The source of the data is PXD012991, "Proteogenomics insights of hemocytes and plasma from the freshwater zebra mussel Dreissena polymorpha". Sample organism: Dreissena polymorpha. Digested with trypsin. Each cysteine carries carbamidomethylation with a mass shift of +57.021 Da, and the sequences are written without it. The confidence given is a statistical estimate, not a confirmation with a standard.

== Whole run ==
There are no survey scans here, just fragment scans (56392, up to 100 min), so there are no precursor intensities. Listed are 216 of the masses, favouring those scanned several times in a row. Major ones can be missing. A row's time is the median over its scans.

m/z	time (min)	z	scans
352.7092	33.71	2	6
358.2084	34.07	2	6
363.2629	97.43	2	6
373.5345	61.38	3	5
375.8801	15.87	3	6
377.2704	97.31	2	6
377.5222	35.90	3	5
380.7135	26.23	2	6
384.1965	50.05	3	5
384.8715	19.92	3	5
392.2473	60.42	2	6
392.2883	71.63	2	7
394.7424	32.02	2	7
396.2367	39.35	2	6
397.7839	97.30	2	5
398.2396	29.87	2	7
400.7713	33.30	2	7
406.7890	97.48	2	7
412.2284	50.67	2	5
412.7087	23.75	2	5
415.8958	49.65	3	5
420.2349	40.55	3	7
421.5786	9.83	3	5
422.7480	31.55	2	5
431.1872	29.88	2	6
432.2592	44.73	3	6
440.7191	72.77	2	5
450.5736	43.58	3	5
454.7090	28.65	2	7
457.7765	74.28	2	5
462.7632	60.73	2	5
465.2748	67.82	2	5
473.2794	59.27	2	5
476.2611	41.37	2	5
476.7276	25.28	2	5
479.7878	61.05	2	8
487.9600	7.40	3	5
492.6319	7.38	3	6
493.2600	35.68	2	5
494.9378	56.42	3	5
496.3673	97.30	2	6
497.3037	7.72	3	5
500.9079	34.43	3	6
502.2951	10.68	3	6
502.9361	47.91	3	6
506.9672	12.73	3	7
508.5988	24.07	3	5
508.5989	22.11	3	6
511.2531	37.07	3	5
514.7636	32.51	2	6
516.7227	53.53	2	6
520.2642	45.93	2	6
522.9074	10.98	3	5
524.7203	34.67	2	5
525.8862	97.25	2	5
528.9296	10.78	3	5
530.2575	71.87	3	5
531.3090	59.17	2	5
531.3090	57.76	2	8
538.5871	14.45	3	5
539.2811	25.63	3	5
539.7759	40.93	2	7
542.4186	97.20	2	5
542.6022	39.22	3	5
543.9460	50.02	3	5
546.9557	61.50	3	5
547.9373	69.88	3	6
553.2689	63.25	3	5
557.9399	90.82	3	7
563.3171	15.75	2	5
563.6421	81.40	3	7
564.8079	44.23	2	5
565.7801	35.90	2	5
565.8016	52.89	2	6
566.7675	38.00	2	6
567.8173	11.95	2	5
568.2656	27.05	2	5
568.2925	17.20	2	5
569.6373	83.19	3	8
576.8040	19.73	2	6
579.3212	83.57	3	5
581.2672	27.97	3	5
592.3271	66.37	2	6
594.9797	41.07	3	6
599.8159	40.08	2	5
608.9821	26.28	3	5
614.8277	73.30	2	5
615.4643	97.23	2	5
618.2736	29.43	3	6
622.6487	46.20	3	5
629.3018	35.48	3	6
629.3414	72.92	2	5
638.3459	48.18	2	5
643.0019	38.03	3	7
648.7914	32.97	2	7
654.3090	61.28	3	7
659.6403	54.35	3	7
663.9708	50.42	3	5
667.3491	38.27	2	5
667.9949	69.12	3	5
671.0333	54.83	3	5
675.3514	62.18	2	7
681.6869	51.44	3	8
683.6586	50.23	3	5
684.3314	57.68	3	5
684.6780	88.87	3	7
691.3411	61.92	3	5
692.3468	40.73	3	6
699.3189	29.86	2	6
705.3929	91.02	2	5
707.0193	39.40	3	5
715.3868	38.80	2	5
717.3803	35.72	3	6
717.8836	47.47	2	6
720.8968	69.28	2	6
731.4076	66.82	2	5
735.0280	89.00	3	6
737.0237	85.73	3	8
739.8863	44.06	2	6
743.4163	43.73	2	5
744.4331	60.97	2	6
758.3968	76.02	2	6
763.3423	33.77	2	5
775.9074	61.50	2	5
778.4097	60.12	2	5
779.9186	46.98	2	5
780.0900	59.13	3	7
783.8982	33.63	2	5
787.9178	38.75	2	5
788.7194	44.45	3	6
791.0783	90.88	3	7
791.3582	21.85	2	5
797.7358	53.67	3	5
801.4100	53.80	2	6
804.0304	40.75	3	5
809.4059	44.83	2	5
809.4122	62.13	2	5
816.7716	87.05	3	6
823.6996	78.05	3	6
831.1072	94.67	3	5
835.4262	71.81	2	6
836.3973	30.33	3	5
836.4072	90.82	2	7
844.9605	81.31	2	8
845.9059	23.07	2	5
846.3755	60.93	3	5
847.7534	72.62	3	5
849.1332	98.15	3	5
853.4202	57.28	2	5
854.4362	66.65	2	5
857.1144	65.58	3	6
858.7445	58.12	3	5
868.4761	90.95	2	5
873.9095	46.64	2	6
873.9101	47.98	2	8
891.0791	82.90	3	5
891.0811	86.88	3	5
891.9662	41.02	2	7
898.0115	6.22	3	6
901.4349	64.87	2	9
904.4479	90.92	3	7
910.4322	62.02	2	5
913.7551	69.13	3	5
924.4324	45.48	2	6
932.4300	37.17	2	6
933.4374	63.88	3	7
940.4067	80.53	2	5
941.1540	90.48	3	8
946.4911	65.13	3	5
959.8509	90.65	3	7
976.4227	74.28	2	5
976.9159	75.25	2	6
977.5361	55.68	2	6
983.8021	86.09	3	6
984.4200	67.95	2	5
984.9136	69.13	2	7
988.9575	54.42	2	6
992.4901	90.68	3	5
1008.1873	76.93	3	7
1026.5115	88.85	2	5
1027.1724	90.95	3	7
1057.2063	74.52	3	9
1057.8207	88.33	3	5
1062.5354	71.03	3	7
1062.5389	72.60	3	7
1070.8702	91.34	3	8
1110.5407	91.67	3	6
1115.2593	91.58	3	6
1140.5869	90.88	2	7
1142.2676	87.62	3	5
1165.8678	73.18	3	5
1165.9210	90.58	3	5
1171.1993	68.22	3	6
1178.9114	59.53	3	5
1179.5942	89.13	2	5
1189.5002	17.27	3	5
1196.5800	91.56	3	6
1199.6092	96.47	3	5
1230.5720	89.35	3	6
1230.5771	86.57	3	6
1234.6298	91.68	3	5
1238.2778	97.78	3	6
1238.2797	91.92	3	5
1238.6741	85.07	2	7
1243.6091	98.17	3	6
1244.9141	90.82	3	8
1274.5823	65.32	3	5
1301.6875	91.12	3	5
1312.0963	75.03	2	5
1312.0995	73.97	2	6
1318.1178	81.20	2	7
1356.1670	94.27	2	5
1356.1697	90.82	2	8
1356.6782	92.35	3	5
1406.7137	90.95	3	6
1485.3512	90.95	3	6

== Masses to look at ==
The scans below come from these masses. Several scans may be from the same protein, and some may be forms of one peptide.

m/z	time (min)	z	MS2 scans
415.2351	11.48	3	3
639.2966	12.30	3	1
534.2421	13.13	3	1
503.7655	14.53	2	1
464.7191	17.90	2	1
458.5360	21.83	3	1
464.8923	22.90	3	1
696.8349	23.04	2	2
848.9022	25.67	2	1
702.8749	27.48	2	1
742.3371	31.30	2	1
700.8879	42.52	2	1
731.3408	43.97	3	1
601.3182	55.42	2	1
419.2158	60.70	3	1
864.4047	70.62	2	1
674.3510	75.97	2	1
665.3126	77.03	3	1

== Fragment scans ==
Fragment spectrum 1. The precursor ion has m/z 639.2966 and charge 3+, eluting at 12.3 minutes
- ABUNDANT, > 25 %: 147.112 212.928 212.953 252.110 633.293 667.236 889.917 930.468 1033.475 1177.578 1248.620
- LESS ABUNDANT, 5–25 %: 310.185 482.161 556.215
Peaks accounted for:
mz,ion
147.112,y1 +K
1177.578,y9
1248.620,y10 +A
252.110,b2 +HN
482.161,b4 +DD
667.236,b6 +GQ
930.468,y7-NH3
633.293,p-NH3(3+)
Hits:
1. HNDDGQATECLRENKK as its M+1 isotope [highly likely]
From: Golgi apparatus protein 1 (DPMN_176565, A0A9D4E750)

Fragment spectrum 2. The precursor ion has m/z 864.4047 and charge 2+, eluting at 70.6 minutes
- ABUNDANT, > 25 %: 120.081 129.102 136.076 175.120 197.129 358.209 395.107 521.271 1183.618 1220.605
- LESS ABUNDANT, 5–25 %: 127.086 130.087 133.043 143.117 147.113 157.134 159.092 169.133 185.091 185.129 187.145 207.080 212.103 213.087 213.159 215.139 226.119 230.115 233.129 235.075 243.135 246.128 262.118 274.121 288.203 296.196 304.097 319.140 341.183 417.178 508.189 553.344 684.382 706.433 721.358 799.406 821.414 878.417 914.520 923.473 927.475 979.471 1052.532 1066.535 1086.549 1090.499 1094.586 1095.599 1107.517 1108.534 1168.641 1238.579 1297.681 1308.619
Peaks accounted for:
mz,ion
147.113,y1 +K
358.209,y3 +PN
521.271,y4 +Y
878.417,y7 +LED
979.471,y8 +T
1220.605,y10 +LQ
235.075,b2 +M[Oxidation]S
395.107,b3 +C
508.189,b4 +L
129.102,y1-H2O
130.087,y1-NH3
341.183,y3-NH3
1090.499,y9-NH3
207.080,a2
133.043,immonium C(cam)
136.076,immonium Y
Hits:
1. M[Oxidation]SCLLQTLEDYPNK [almost certain]
From: Golgi apparatus protein 1 (DPMN_176565, A0A9D4E750)
Another precursor seems to contribute: VGYETINSSDDQILKQDMPPALR (3+, m/z 864.10): y1 175.120, y2 288.203, y5 553.344, y6 684.382, y8 927.475, y10 1168.641

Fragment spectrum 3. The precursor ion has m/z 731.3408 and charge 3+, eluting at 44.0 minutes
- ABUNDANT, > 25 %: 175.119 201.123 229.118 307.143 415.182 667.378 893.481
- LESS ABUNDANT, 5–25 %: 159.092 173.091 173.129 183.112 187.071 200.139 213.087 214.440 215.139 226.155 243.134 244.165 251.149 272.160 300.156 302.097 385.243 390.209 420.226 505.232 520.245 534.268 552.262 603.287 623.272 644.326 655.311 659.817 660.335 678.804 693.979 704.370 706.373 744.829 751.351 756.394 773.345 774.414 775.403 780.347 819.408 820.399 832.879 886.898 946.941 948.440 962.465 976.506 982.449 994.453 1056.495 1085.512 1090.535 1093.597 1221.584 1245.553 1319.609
Peaks accounted for:
mz,ion
307.143,y2 +CK
420.226,y3 +L
534.268,y4 +N
704.370,y6 +AV
819.408,y7 +D
948.440,y8 +E
1085.512,y9 +H
1245.553,y10 +C
623.272,y10(2+)
751.351,y12(2+) +KQ
832.879,y13(2+) +Y
946.941,y15(2+) +DL
982.449,y16(2+) +A
229.118,b2 +LD
300.156,b3 +A
415.182,b4 +D
744.829,b12(2+)
780.347,b13(2+) +A
886.898,b15(2+) +VN
678.804,b11-NH3(2+)
201.123,a2
272.160,a3
187.071,internal DA
302.097,internal DAD
Hits:
1. LDADLYKQCHEDAVNLCK [almost certain]
From: Golgi apparatus protein 1 (DPMN_176565, A0A9D4E750)

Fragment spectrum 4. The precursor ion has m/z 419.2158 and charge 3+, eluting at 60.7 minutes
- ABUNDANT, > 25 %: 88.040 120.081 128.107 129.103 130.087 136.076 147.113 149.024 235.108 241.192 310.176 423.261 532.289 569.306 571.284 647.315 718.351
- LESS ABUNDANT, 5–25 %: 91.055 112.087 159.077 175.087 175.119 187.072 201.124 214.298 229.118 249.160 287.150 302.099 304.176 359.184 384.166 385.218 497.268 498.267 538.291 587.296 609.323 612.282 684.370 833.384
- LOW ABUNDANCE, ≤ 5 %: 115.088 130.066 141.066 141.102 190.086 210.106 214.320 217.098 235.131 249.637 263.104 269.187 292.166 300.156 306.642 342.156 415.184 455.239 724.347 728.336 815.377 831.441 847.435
Peaks accounted for:
mz,ion
147.113,y1 +K
310.176,y2 +Y
423.261,y3 +L
538.291,y4 +D
609.323,y5 +A
724.347,y6 +D
497.268,y8(2+) +RL
263.104,b2 +DF
210.106,b3(2+) +R
532.289,b4 +L
647.315,b5 +D
718.351,b6 +A
833.384,b7 +D
129.103,y1-H2O
130.087,y1-NH3
292.166,y2-H2O
815.377,b7-H2O
88.040,a1
235.108,a2
159.077,internal DA-CO
187.072,internal DA
201.124,internal LD-CO
229.118,internal LD
300.156,internal LDA
302.099,internal DAD
304.176,internal FR
385.218,internal RLD
415.184,internal LDAD
112.087,immonium R-NH3
120.081,immonium F
136.076,immonium Y
Hits:
1. DFRLDADLYK [almost certain]
From: Golgi apparatus protein 1 (DPMN_176565, A0A9D4E750)

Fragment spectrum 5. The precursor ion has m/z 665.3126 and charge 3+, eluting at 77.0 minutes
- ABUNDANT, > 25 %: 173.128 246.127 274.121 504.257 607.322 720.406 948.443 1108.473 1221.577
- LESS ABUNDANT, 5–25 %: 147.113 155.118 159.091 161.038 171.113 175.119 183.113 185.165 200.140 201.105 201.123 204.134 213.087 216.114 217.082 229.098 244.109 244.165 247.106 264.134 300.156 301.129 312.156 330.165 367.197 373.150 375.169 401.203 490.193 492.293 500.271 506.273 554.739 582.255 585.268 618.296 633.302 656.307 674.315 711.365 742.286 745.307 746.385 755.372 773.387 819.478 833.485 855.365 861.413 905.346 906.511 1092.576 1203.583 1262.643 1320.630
Peaks accounted for:
mz,ion
147.113,y1 +K
204.134,y2 +G
367.197,y3 +Y
504.257,y4 +H
633.302,y5 +E
746.385,y6 +L
861.413,y7 +D
948.443,y8 +S
1108.473,y9 +C
554.739,y9(2+)
1320.630,y11 +VL
274.121,b2 +CL
375.169,b3 +T
490.193,b4 +D
674.315,b6 +LA
773.387,b7 +V
585.268,b5-H2O
656.307,b6-H2O
755.372,b7-H2O
246.127,a2
171.113,internal AV
217.082,internal TD
300.156,internal DLA
301.129,internal HY
312.156,internal LTD-H2O
330.165,internal LTD
401.203,internal TDLA
Hits:
1. CLTDLAVLCSDLEHYGK [highly likely]
From: Golgi apparatus protein 1 (DPMN_176565, A0A9D4E750)

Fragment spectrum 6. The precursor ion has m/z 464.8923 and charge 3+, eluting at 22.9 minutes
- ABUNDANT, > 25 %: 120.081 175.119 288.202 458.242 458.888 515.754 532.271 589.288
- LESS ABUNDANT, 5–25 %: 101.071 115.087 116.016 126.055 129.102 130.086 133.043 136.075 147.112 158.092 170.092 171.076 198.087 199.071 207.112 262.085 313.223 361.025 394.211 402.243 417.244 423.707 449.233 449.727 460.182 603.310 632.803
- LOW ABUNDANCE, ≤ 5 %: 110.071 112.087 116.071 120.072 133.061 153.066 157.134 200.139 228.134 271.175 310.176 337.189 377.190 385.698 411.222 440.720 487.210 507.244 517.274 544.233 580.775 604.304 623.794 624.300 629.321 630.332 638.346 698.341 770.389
Peaks accounted for:
mz,ion
175.119,y1 +R
288.202,y2 +I
417.244,y3 +E
532.271,y4 +D
603.310,y5 +A
200.139,b2 +KA
313.223,b3 +L
629.321,b6 +SND
158.092,y1-NH3
271.175,y2-NH3
112.087,immonium R-NH3
133.043,immonium C(cam)
Hits:
1. KALSNDCADEIR as its M+1 isotope [almost certain]
From: Golgi apparatus protein 1 (DPMN_176565, A0A9D4E750)

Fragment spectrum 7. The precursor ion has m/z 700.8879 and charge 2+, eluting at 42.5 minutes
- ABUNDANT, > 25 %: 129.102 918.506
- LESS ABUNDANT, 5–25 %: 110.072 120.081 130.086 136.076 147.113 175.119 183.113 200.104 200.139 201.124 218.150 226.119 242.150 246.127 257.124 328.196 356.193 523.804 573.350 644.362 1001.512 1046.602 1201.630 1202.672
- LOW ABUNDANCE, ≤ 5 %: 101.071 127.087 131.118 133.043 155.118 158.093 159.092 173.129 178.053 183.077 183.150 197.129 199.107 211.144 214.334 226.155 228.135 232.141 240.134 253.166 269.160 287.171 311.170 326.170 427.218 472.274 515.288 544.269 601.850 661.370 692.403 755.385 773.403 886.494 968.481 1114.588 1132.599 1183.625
Peaks accounted for:
mz,ion
147.113,y1 +K
218.150,y2 +A
644.362,y6
773.403,y7 +E
886.494,y8 +L
1001.512,y9 +D
1114.588,y10 +I
1201.630,y11 +S
200.139,b2 +AK
287.171,b3 +S
515.288,b5 +ID
1183.625,b11
129.102,y1-H2O
130.086,y1-NH3
201.124,y2-NH3
755.385,y7-H2O
183.113,b2-NH3
269.160,b3-H2O
427.218,internal LEPS
Hits:
1. AKSIDLEPSLEAK [almost certain]
From: Golgi apparatus protein 1 (DPMN_176565, A0A9D4E750)

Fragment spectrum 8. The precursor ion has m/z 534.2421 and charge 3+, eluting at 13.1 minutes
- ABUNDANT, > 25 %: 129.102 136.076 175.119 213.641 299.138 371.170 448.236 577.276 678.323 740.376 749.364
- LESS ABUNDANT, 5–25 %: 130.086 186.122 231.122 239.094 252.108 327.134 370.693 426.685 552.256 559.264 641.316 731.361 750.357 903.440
Peaks accounted for:
mz,ion
175.119,y1 +R
448.236,y3 +CL
577.276,y4 +E
678.323,y5 +T
749.364,y6 +A
186.122,b2 +GK
552.256,b5 +HND
426.685,b8(2+) +DGQ
559.264,y4-H2O
731.361,y6-H2O
252.108,internal HN
Hits:
1. GKHNDDGQATECLR [almost certain]
From: Golgi apparatus protein 1 (DPMN_176565, A0A9D4E750)

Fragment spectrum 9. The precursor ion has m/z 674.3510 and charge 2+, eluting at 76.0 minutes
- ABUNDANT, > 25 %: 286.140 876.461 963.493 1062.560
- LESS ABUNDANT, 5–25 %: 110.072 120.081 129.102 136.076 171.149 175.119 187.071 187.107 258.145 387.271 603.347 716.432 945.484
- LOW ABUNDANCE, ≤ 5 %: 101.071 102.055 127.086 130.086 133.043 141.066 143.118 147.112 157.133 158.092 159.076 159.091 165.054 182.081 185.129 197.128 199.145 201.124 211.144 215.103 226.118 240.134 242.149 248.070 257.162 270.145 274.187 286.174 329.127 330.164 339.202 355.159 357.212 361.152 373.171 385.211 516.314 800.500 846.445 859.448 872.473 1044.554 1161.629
Peaks accounted for:
mz,ion
175.119,y1 +R
274.187,y2 +V
387.271,y3 +I
516.314,y4 +E
603.347,y5 +S
716.432,y6 +L
876.461,y7 +C
963.493,y8 +S
1062.560,y9 +V
1161.629,y10 +V
187.071,b2 +AD
286.140,b3 +V
385.211,b4 +V
158.092,y1-NH3
257.162,y2-NH3
945.484,y8-H2O
1044.554,y9-H2O
159.076,a2
258.145,a3
357.212,a4
171.149,internal VV-CO
187.107,internal VS
199.145,internal VV
201.124,internal LS
215.103,internal DV
248.070,internal SC
286.174,internal VVS
330.164,internal LSE
361.152,internal SCL
102.055,immonium E
133.043,immonium C(cam)
Hits:
1. ADVVSCLSEIVR [almost certain]
From: Golgi apparatus protein 1 (DPMN_176565, A0A9D4E750)

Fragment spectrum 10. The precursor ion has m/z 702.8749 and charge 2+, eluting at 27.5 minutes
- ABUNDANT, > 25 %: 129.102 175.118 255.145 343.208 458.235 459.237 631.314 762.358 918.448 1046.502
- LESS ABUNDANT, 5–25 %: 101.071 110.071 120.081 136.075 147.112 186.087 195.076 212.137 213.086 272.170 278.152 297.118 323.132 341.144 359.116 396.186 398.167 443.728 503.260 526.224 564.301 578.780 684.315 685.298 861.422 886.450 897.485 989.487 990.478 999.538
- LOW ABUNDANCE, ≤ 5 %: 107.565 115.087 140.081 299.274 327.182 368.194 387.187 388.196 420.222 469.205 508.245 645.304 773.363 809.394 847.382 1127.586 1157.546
Peaks accounted for:
mz,ion
147.112,y1 +K
278.152,y2 +M
897.485,y7
508.245,b5
645.304,b6 +H
773.363,b7 +Q
387.187,b7(2+)
886.450,b8 +I
443.728,b8(2+)
999.538,b9 +I
1127.586,b10 +Q
564.301,b10(2+)
129.102,y1-H2O
101.071,a2
110.071,immonium H
Hits:
1. AGIEHHQIIQMK [highly likely]
From: Golgi apparatus protein 1 (DPMN_176565, A0A9D4E750)
Another precursor seems to contribute: ETQGAGVMPNGTSR (2+, m/z 702.83): y1 175.118, y6 631.314, y7 762.358, y8 861.422, y9 918.448, y11 1046.502

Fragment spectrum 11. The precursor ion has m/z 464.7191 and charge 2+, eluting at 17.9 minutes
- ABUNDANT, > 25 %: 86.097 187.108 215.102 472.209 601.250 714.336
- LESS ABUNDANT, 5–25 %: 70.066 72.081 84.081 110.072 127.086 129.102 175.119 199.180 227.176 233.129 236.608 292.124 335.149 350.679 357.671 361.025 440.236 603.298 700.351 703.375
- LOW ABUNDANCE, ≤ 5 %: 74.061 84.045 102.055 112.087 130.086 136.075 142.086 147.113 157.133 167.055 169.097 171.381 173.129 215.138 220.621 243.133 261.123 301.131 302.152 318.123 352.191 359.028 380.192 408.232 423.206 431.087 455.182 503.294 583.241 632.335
Peaks accounted for:
mz,ion
175.119,y1 +R
335.149,y2 +C
472.209,y3 +H
601.250,y4 +E
301.131,y4(2+)
714.336,y5 +L
357.671,y5(2+)
215.102,b2 +DV
318.123,y2-NH3
455.182,y3-NH3
583.241,y4-H2O
292.124,y4-H2O(2+)
187.108,a2
215.138,internal LE-CO
243.133,internal LE
380.192,internal LEH
72.081,immonium V
84.045,immonium E-H2O
86.097,immonium L/I
102.055,immonium E
110.072,immonium H
112.087,immonium R-NH3
Hits:
1. DVLEHCR [almost certain]
From: Golgi apparatus protein 1 (DPMN_176565, A0A9D4E750)

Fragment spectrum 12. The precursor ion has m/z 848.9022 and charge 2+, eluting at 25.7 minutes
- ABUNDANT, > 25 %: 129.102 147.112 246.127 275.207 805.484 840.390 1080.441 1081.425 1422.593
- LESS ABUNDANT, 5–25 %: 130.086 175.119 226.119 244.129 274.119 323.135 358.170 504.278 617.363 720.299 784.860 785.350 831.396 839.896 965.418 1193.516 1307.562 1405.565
Peaks accounted for:
mz,ion
147.112,y1 +K
275.207,y2 +K
504.278,y4 +ND
617.363,y5 +I
274.119,b2 +CL
965.418,b7
1080.441,b8 +D
1193.516,b9 +I
1307.562,b10 +N
1422.593,b11 +D
129.102,y1-H2O
130.086,y1-NH3
1405.565,b11-NH3
246.127,a2
839.896,p-H2O(2+)
840.390,p-NH3(2+)
244.129,internal DK
358.170,internal NDK
Hits:
1. CLQDRYEDINDKK [almost certain]
From: Golgi apparatus protein 1 (DPMN_176565, A0A9D4E750)

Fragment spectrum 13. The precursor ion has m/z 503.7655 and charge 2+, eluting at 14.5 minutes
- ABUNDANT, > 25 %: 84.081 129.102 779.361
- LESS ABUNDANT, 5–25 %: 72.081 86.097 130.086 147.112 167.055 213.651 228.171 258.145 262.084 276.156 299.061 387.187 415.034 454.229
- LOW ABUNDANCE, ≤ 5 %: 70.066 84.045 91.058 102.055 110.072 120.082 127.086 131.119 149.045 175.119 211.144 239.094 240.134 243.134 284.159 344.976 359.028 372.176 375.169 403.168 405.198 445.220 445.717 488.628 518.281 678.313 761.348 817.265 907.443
Peaks accounted for:
mz,ion
147.112,y1 +K
276.156,y2 +E
405.198,y3 +E
518.281,y4 +L
678.313,y5 +C
779.361,y6 +T
454.229,y7(2+) +K
228.171,b2 +VK
129.102,y1-H2O
130.086,y1-NH3
258.145,y2-H2O
387.187,y3-H2O
761.348,y6-H2O
445.717,y7-NH3(2+)
211.144,b2-NH3
372.176,internal LEE
375.169,internal TCL
72.081,immonium V
84.045,immonium E-H2O
84.081,immonium K-NH3
86.097,immonium L/I
102.055,immonium E
Hits:
1. VKTCLEEK [almost certain]
From: Golgi apparatus protein 1 (DPMN_176565, A0A9D4E750)

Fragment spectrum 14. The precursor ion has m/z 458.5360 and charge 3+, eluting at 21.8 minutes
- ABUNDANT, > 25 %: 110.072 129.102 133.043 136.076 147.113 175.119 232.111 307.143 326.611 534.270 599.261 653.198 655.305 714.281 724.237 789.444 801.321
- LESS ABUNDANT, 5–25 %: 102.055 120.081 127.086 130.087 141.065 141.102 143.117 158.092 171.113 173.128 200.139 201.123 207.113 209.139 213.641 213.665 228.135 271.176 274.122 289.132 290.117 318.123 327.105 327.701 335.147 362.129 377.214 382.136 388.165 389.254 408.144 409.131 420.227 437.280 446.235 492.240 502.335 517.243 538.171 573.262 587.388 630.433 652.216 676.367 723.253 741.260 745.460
Relative to scan 3, the neutral mass is about 818.41 Da lighter. Shared peaks include that scan's y2, y3 and y4.
Peaks accounted for:
mz,ion
147.113,y1 +K
307.143,y2 +C
420.227,y3 +L
534.270,y4 +N
741.260,b6
129.102,y1-H2O
130.087,y1-NH3
289.132,y2-H2O
290.117,y2-NH3
517.243,y4-NH3
408.144,b3-H2O
409.131,b3-NH3
538.171,b4-NH3
652.216,b5-H2O
653.198,b5-NH3
326.611,b5-H2O(2+)
327.105,b5-NH3(2+)
723.253,b6-H2O
724.237,b6-NH3
362.129,b6-H2O(2+)
143.117,internal AV-CO
171.113,internal AV
200.139,internal NL-CO
228.135,internal NL
274.122,internal LC
382.136,internal HED
388.165,internal NLC
102.055,immonium E
110.072,immonium H
133.043,immonium C(cam)
Hits:
1. QCHEDAVNLCK [almost certain]
From: Golgi apparatus protein 1 (DPMN_176565, A0A9D4E750)

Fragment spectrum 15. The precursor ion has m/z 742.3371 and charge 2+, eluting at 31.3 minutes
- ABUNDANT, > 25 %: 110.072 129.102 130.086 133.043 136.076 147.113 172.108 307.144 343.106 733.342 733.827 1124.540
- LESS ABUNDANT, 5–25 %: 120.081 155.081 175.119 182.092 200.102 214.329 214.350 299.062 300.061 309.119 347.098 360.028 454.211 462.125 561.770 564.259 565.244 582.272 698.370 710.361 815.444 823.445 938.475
Peaks accounted for:
mz,ion
147.113,y1 +K
307.144,y2 +C
454.211,y3 +F
582.272,y4 +Q
710.361,y5 +K
823.445,y6 +L
938.475,y7 +D
1124.540,y9 +GE
200.102,b2 +QA
129.102,y1-H2O
130.086,y1-NH3
564.259,y4-H2O
565.244,y4-NH3
182.092,b2-H2O
343.106,b3-NH3
172.108,a2
733.827,p-NH3(2+)
347.098,internal CGE
462.125,internal CGED
120.081,immonium F
133.043,immonium C(cam)
Hits:
1. QACGEDLKQFCK [almost certain]
From: Golgi apparatus protein 1 (DPMN_176565, A0A9D4E750)

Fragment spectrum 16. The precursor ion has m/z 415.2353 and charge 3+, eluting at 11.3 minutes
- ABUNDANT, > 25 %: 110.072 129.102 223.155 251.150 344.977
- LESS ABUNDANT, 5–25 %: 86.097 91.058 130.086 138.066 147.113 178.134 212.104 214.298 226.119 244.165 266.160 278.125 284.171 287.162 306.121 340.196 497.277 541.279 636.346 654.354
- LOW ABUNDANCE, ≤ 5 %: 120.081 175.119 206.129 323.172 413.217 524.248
Peaks accounted for:
mz,ion
147.113,y1 +K
284.171,y2 +H
413.217,y3 +E
541.279,y4 +Q
654.354,y5 +L
497.277,y8(2+) +PNK
251.150,b2 +HL
129.102,y1-H2O
130.086,y1-NH3
266.160,y2-H2O
524.248,y4-NH3
636.346,y5-H2O
287.162,b5-NH3(2+)
223.155,a2
212.104,internal PN
340.196,internal PNK
86.097,immonium L/I
110.072,immonium H
Hits:
1. HLPNKLQEHK [almost certain]
From: Golgi apparatus protein 1 (DPMN_176565, A0A9D4E750)

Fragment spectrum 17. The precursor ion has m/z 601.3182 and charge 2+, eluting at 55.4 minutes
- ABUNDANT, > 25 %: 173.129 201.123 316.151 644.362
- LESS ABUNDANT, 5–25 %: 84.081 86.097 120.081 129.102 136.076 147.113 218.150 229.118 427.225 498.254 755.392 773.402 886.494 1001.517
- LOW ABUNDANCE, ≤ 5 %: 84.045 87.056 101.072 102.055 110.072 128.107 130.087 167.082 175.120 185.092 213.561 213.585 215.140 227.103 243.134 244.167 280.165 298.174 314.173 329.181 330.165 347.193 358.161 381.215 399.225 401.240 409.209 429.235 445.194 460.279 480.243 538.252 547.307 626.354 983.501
Against scan 7, the neutral mass is about 199.14 Da lighter. Recurring here: scan 7's y1, y2, y6, y7, y8 and y9. Shifted by that mass: that scan's b5 to 316.151 (b3 here).
Peaks accounted for:
mz,ion
147.113,y1 +K
218.150,y2 +A
347.193,y3 +E
460.279,y4 +L
547.307,y5 +S
644.362,y6 +P
773.402,y7 +E
886.494,y8 +L
1001.517,y9 +D
201.123,b2 +SI
316.151,b3 +D
429.235,b4 +L
129.102,y1-H2O
130.087,y1-NH3
329.181,y3-H2O
330.165,y3-NH3
626.354,y6-H2O
314.173,y6-NH3(2+)
755.392,y7-H2O
983.501,y9-H2O
173.129,a2
401.240,a4
167.082,internal PS-H2O
185.092,internal PS
215.140,internal LE-CO
227.103,internal EP
229.118,internal ID
243.134,internal LE
280.165,internal PSL-H2O
298.174,internal PSL
358.161,internal DLE
498.254,internal PSLEA
84.045,immonium E-H2O
84.081,immonium K-NH3
86.097,immonium L/I
102.055,immonium E
Hits:
1. SIDLEPSLEAK [almost certain]
From: Golgi apparatus protein 1 (DPMN_176565, A0A9D4E750)

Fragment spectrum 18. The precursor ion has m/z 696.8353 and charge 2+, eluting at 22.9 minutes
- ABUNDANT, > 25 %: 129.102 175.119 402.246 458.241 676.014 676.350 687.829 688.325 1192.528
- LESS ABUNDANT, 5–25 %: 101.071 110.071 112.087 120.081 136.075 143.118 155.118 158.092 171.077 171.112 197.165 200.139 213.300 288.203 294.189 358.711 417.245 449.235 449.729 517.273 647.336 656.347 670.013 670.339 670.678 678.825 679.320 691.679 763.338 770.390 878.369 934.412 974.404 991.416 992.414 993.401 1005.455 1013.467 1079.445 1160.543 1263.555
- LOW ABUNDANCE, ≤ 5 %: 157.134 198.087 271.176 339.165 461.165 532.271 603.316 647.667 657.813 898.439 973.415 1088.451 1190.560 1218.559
Peaks accounted for:
mz,ion
175.119,y1 +R
288.203,y2 +I
417.245,y3 +E
532.271,y4 +D
603.316,y5 +A
763.338,y6 +C
878.369,y7 +D
992.414,y8 +N
1079.445,y9 +S
1192.528,y10 +L
1263.555,y11 +A
200.139,b2 +KA
158.092,y1-NH3
271.176,y2-NH3
974.404,y8-H2O
687.829,p-NH3(2+)
112.087,immonium R-NH3
688.325,p-NH3(2+) iso1
Hits:
1. KALSNDCADEIR as its M+1 isotope [almost certain]
From: Golgi apparatus protein 1 (DPMN_176565, A0A9D4E750)

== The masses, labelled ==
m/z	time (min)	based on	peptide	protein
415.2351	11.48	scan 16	HLPNKLQEHK	Golgi apparatus protein 1 (A0A9D4E750)
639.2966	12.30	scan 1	HNDDGQATECLRENKK as its M+1 isotope	Golgi apparatus protein 1 (A0A9D4E750)
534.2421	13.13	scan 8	GKHNDDGQATECLR	Golgi apparatus protein 1 (A0A9D4E750)
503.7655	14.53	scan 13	VKTCLEEK	Golgi apparatus protein 1 (A0A9D4E750)
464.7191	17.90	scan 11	DVLEHCR	Golgi apparatus protein 1 (A0A9D4E750)
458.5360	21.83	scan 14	QCHEDAVNLCK	Golgi apparatus protein 1 (A0A9D4E750)
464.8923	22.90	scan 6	KALSNDCADEIR as its M+1 isotope	Golgi apparatus protein 1 (A0A9D4E750)
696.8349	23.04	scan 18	KALSNDCADEIR as its M+1 isotope	Golgi apparatus protein 1 (A0A9D4E750)
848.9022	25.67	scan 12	CLQDRYEDINDKK	Golgi apparatus protein 1 (A0A9D4E750)
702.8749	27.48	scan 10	AGIEHHQIIQMK	Golgi apparatus protein 1 (A0A9D4E750)
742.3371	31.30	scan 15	QACGEDLKQFCK	Golgi apparatus protein 1 (A0A9D4E750)
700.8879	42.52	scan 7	AKSIDLEPSLEAK	Golgi apparatus protein 1 (A0A9D4E750)
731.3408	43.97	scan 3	LDADLYKQCHEDAVNLCK	Golgi apparatus protein 1 (A0A9D4E750)
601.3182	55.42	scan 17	SIDLEPSLEAK	Golgi apparatus protein 1 (A0A9D4E750)
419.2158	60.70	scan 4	DFRLDADLYK	Golgi apparatus protein 1 (A0A9D4E750)
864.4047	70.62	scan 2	M[Oxidation]SCLLQTLEDYPNK	Golgi apparatus protein 1 (A0A9D4E750)
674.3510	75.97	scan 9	ADVVSCLSEIVR	Golgi apparatus protein 1 (A0A9D4E750)
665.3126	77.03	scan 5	CLTDLAVLCSDLEHYGK	Golgi apparatus protein 1 (A0A9D4E750)

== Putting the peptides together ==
- Scans 1, 2, 3, 4, 5, 6, 7, 8, 9, 10, 11, 12, 13, 14, 15, 16, 17 and 18: 17 peptides of Golgi apparatus protein 1 (DPMN_176565, A0A9D4E750). These scans cover residues 416-436, 464-473, 514-543, 549-561, 627-638, 653-659, 665-676, 714-743, 867-878, 931-938 and 994-1007 of its 1083 residues.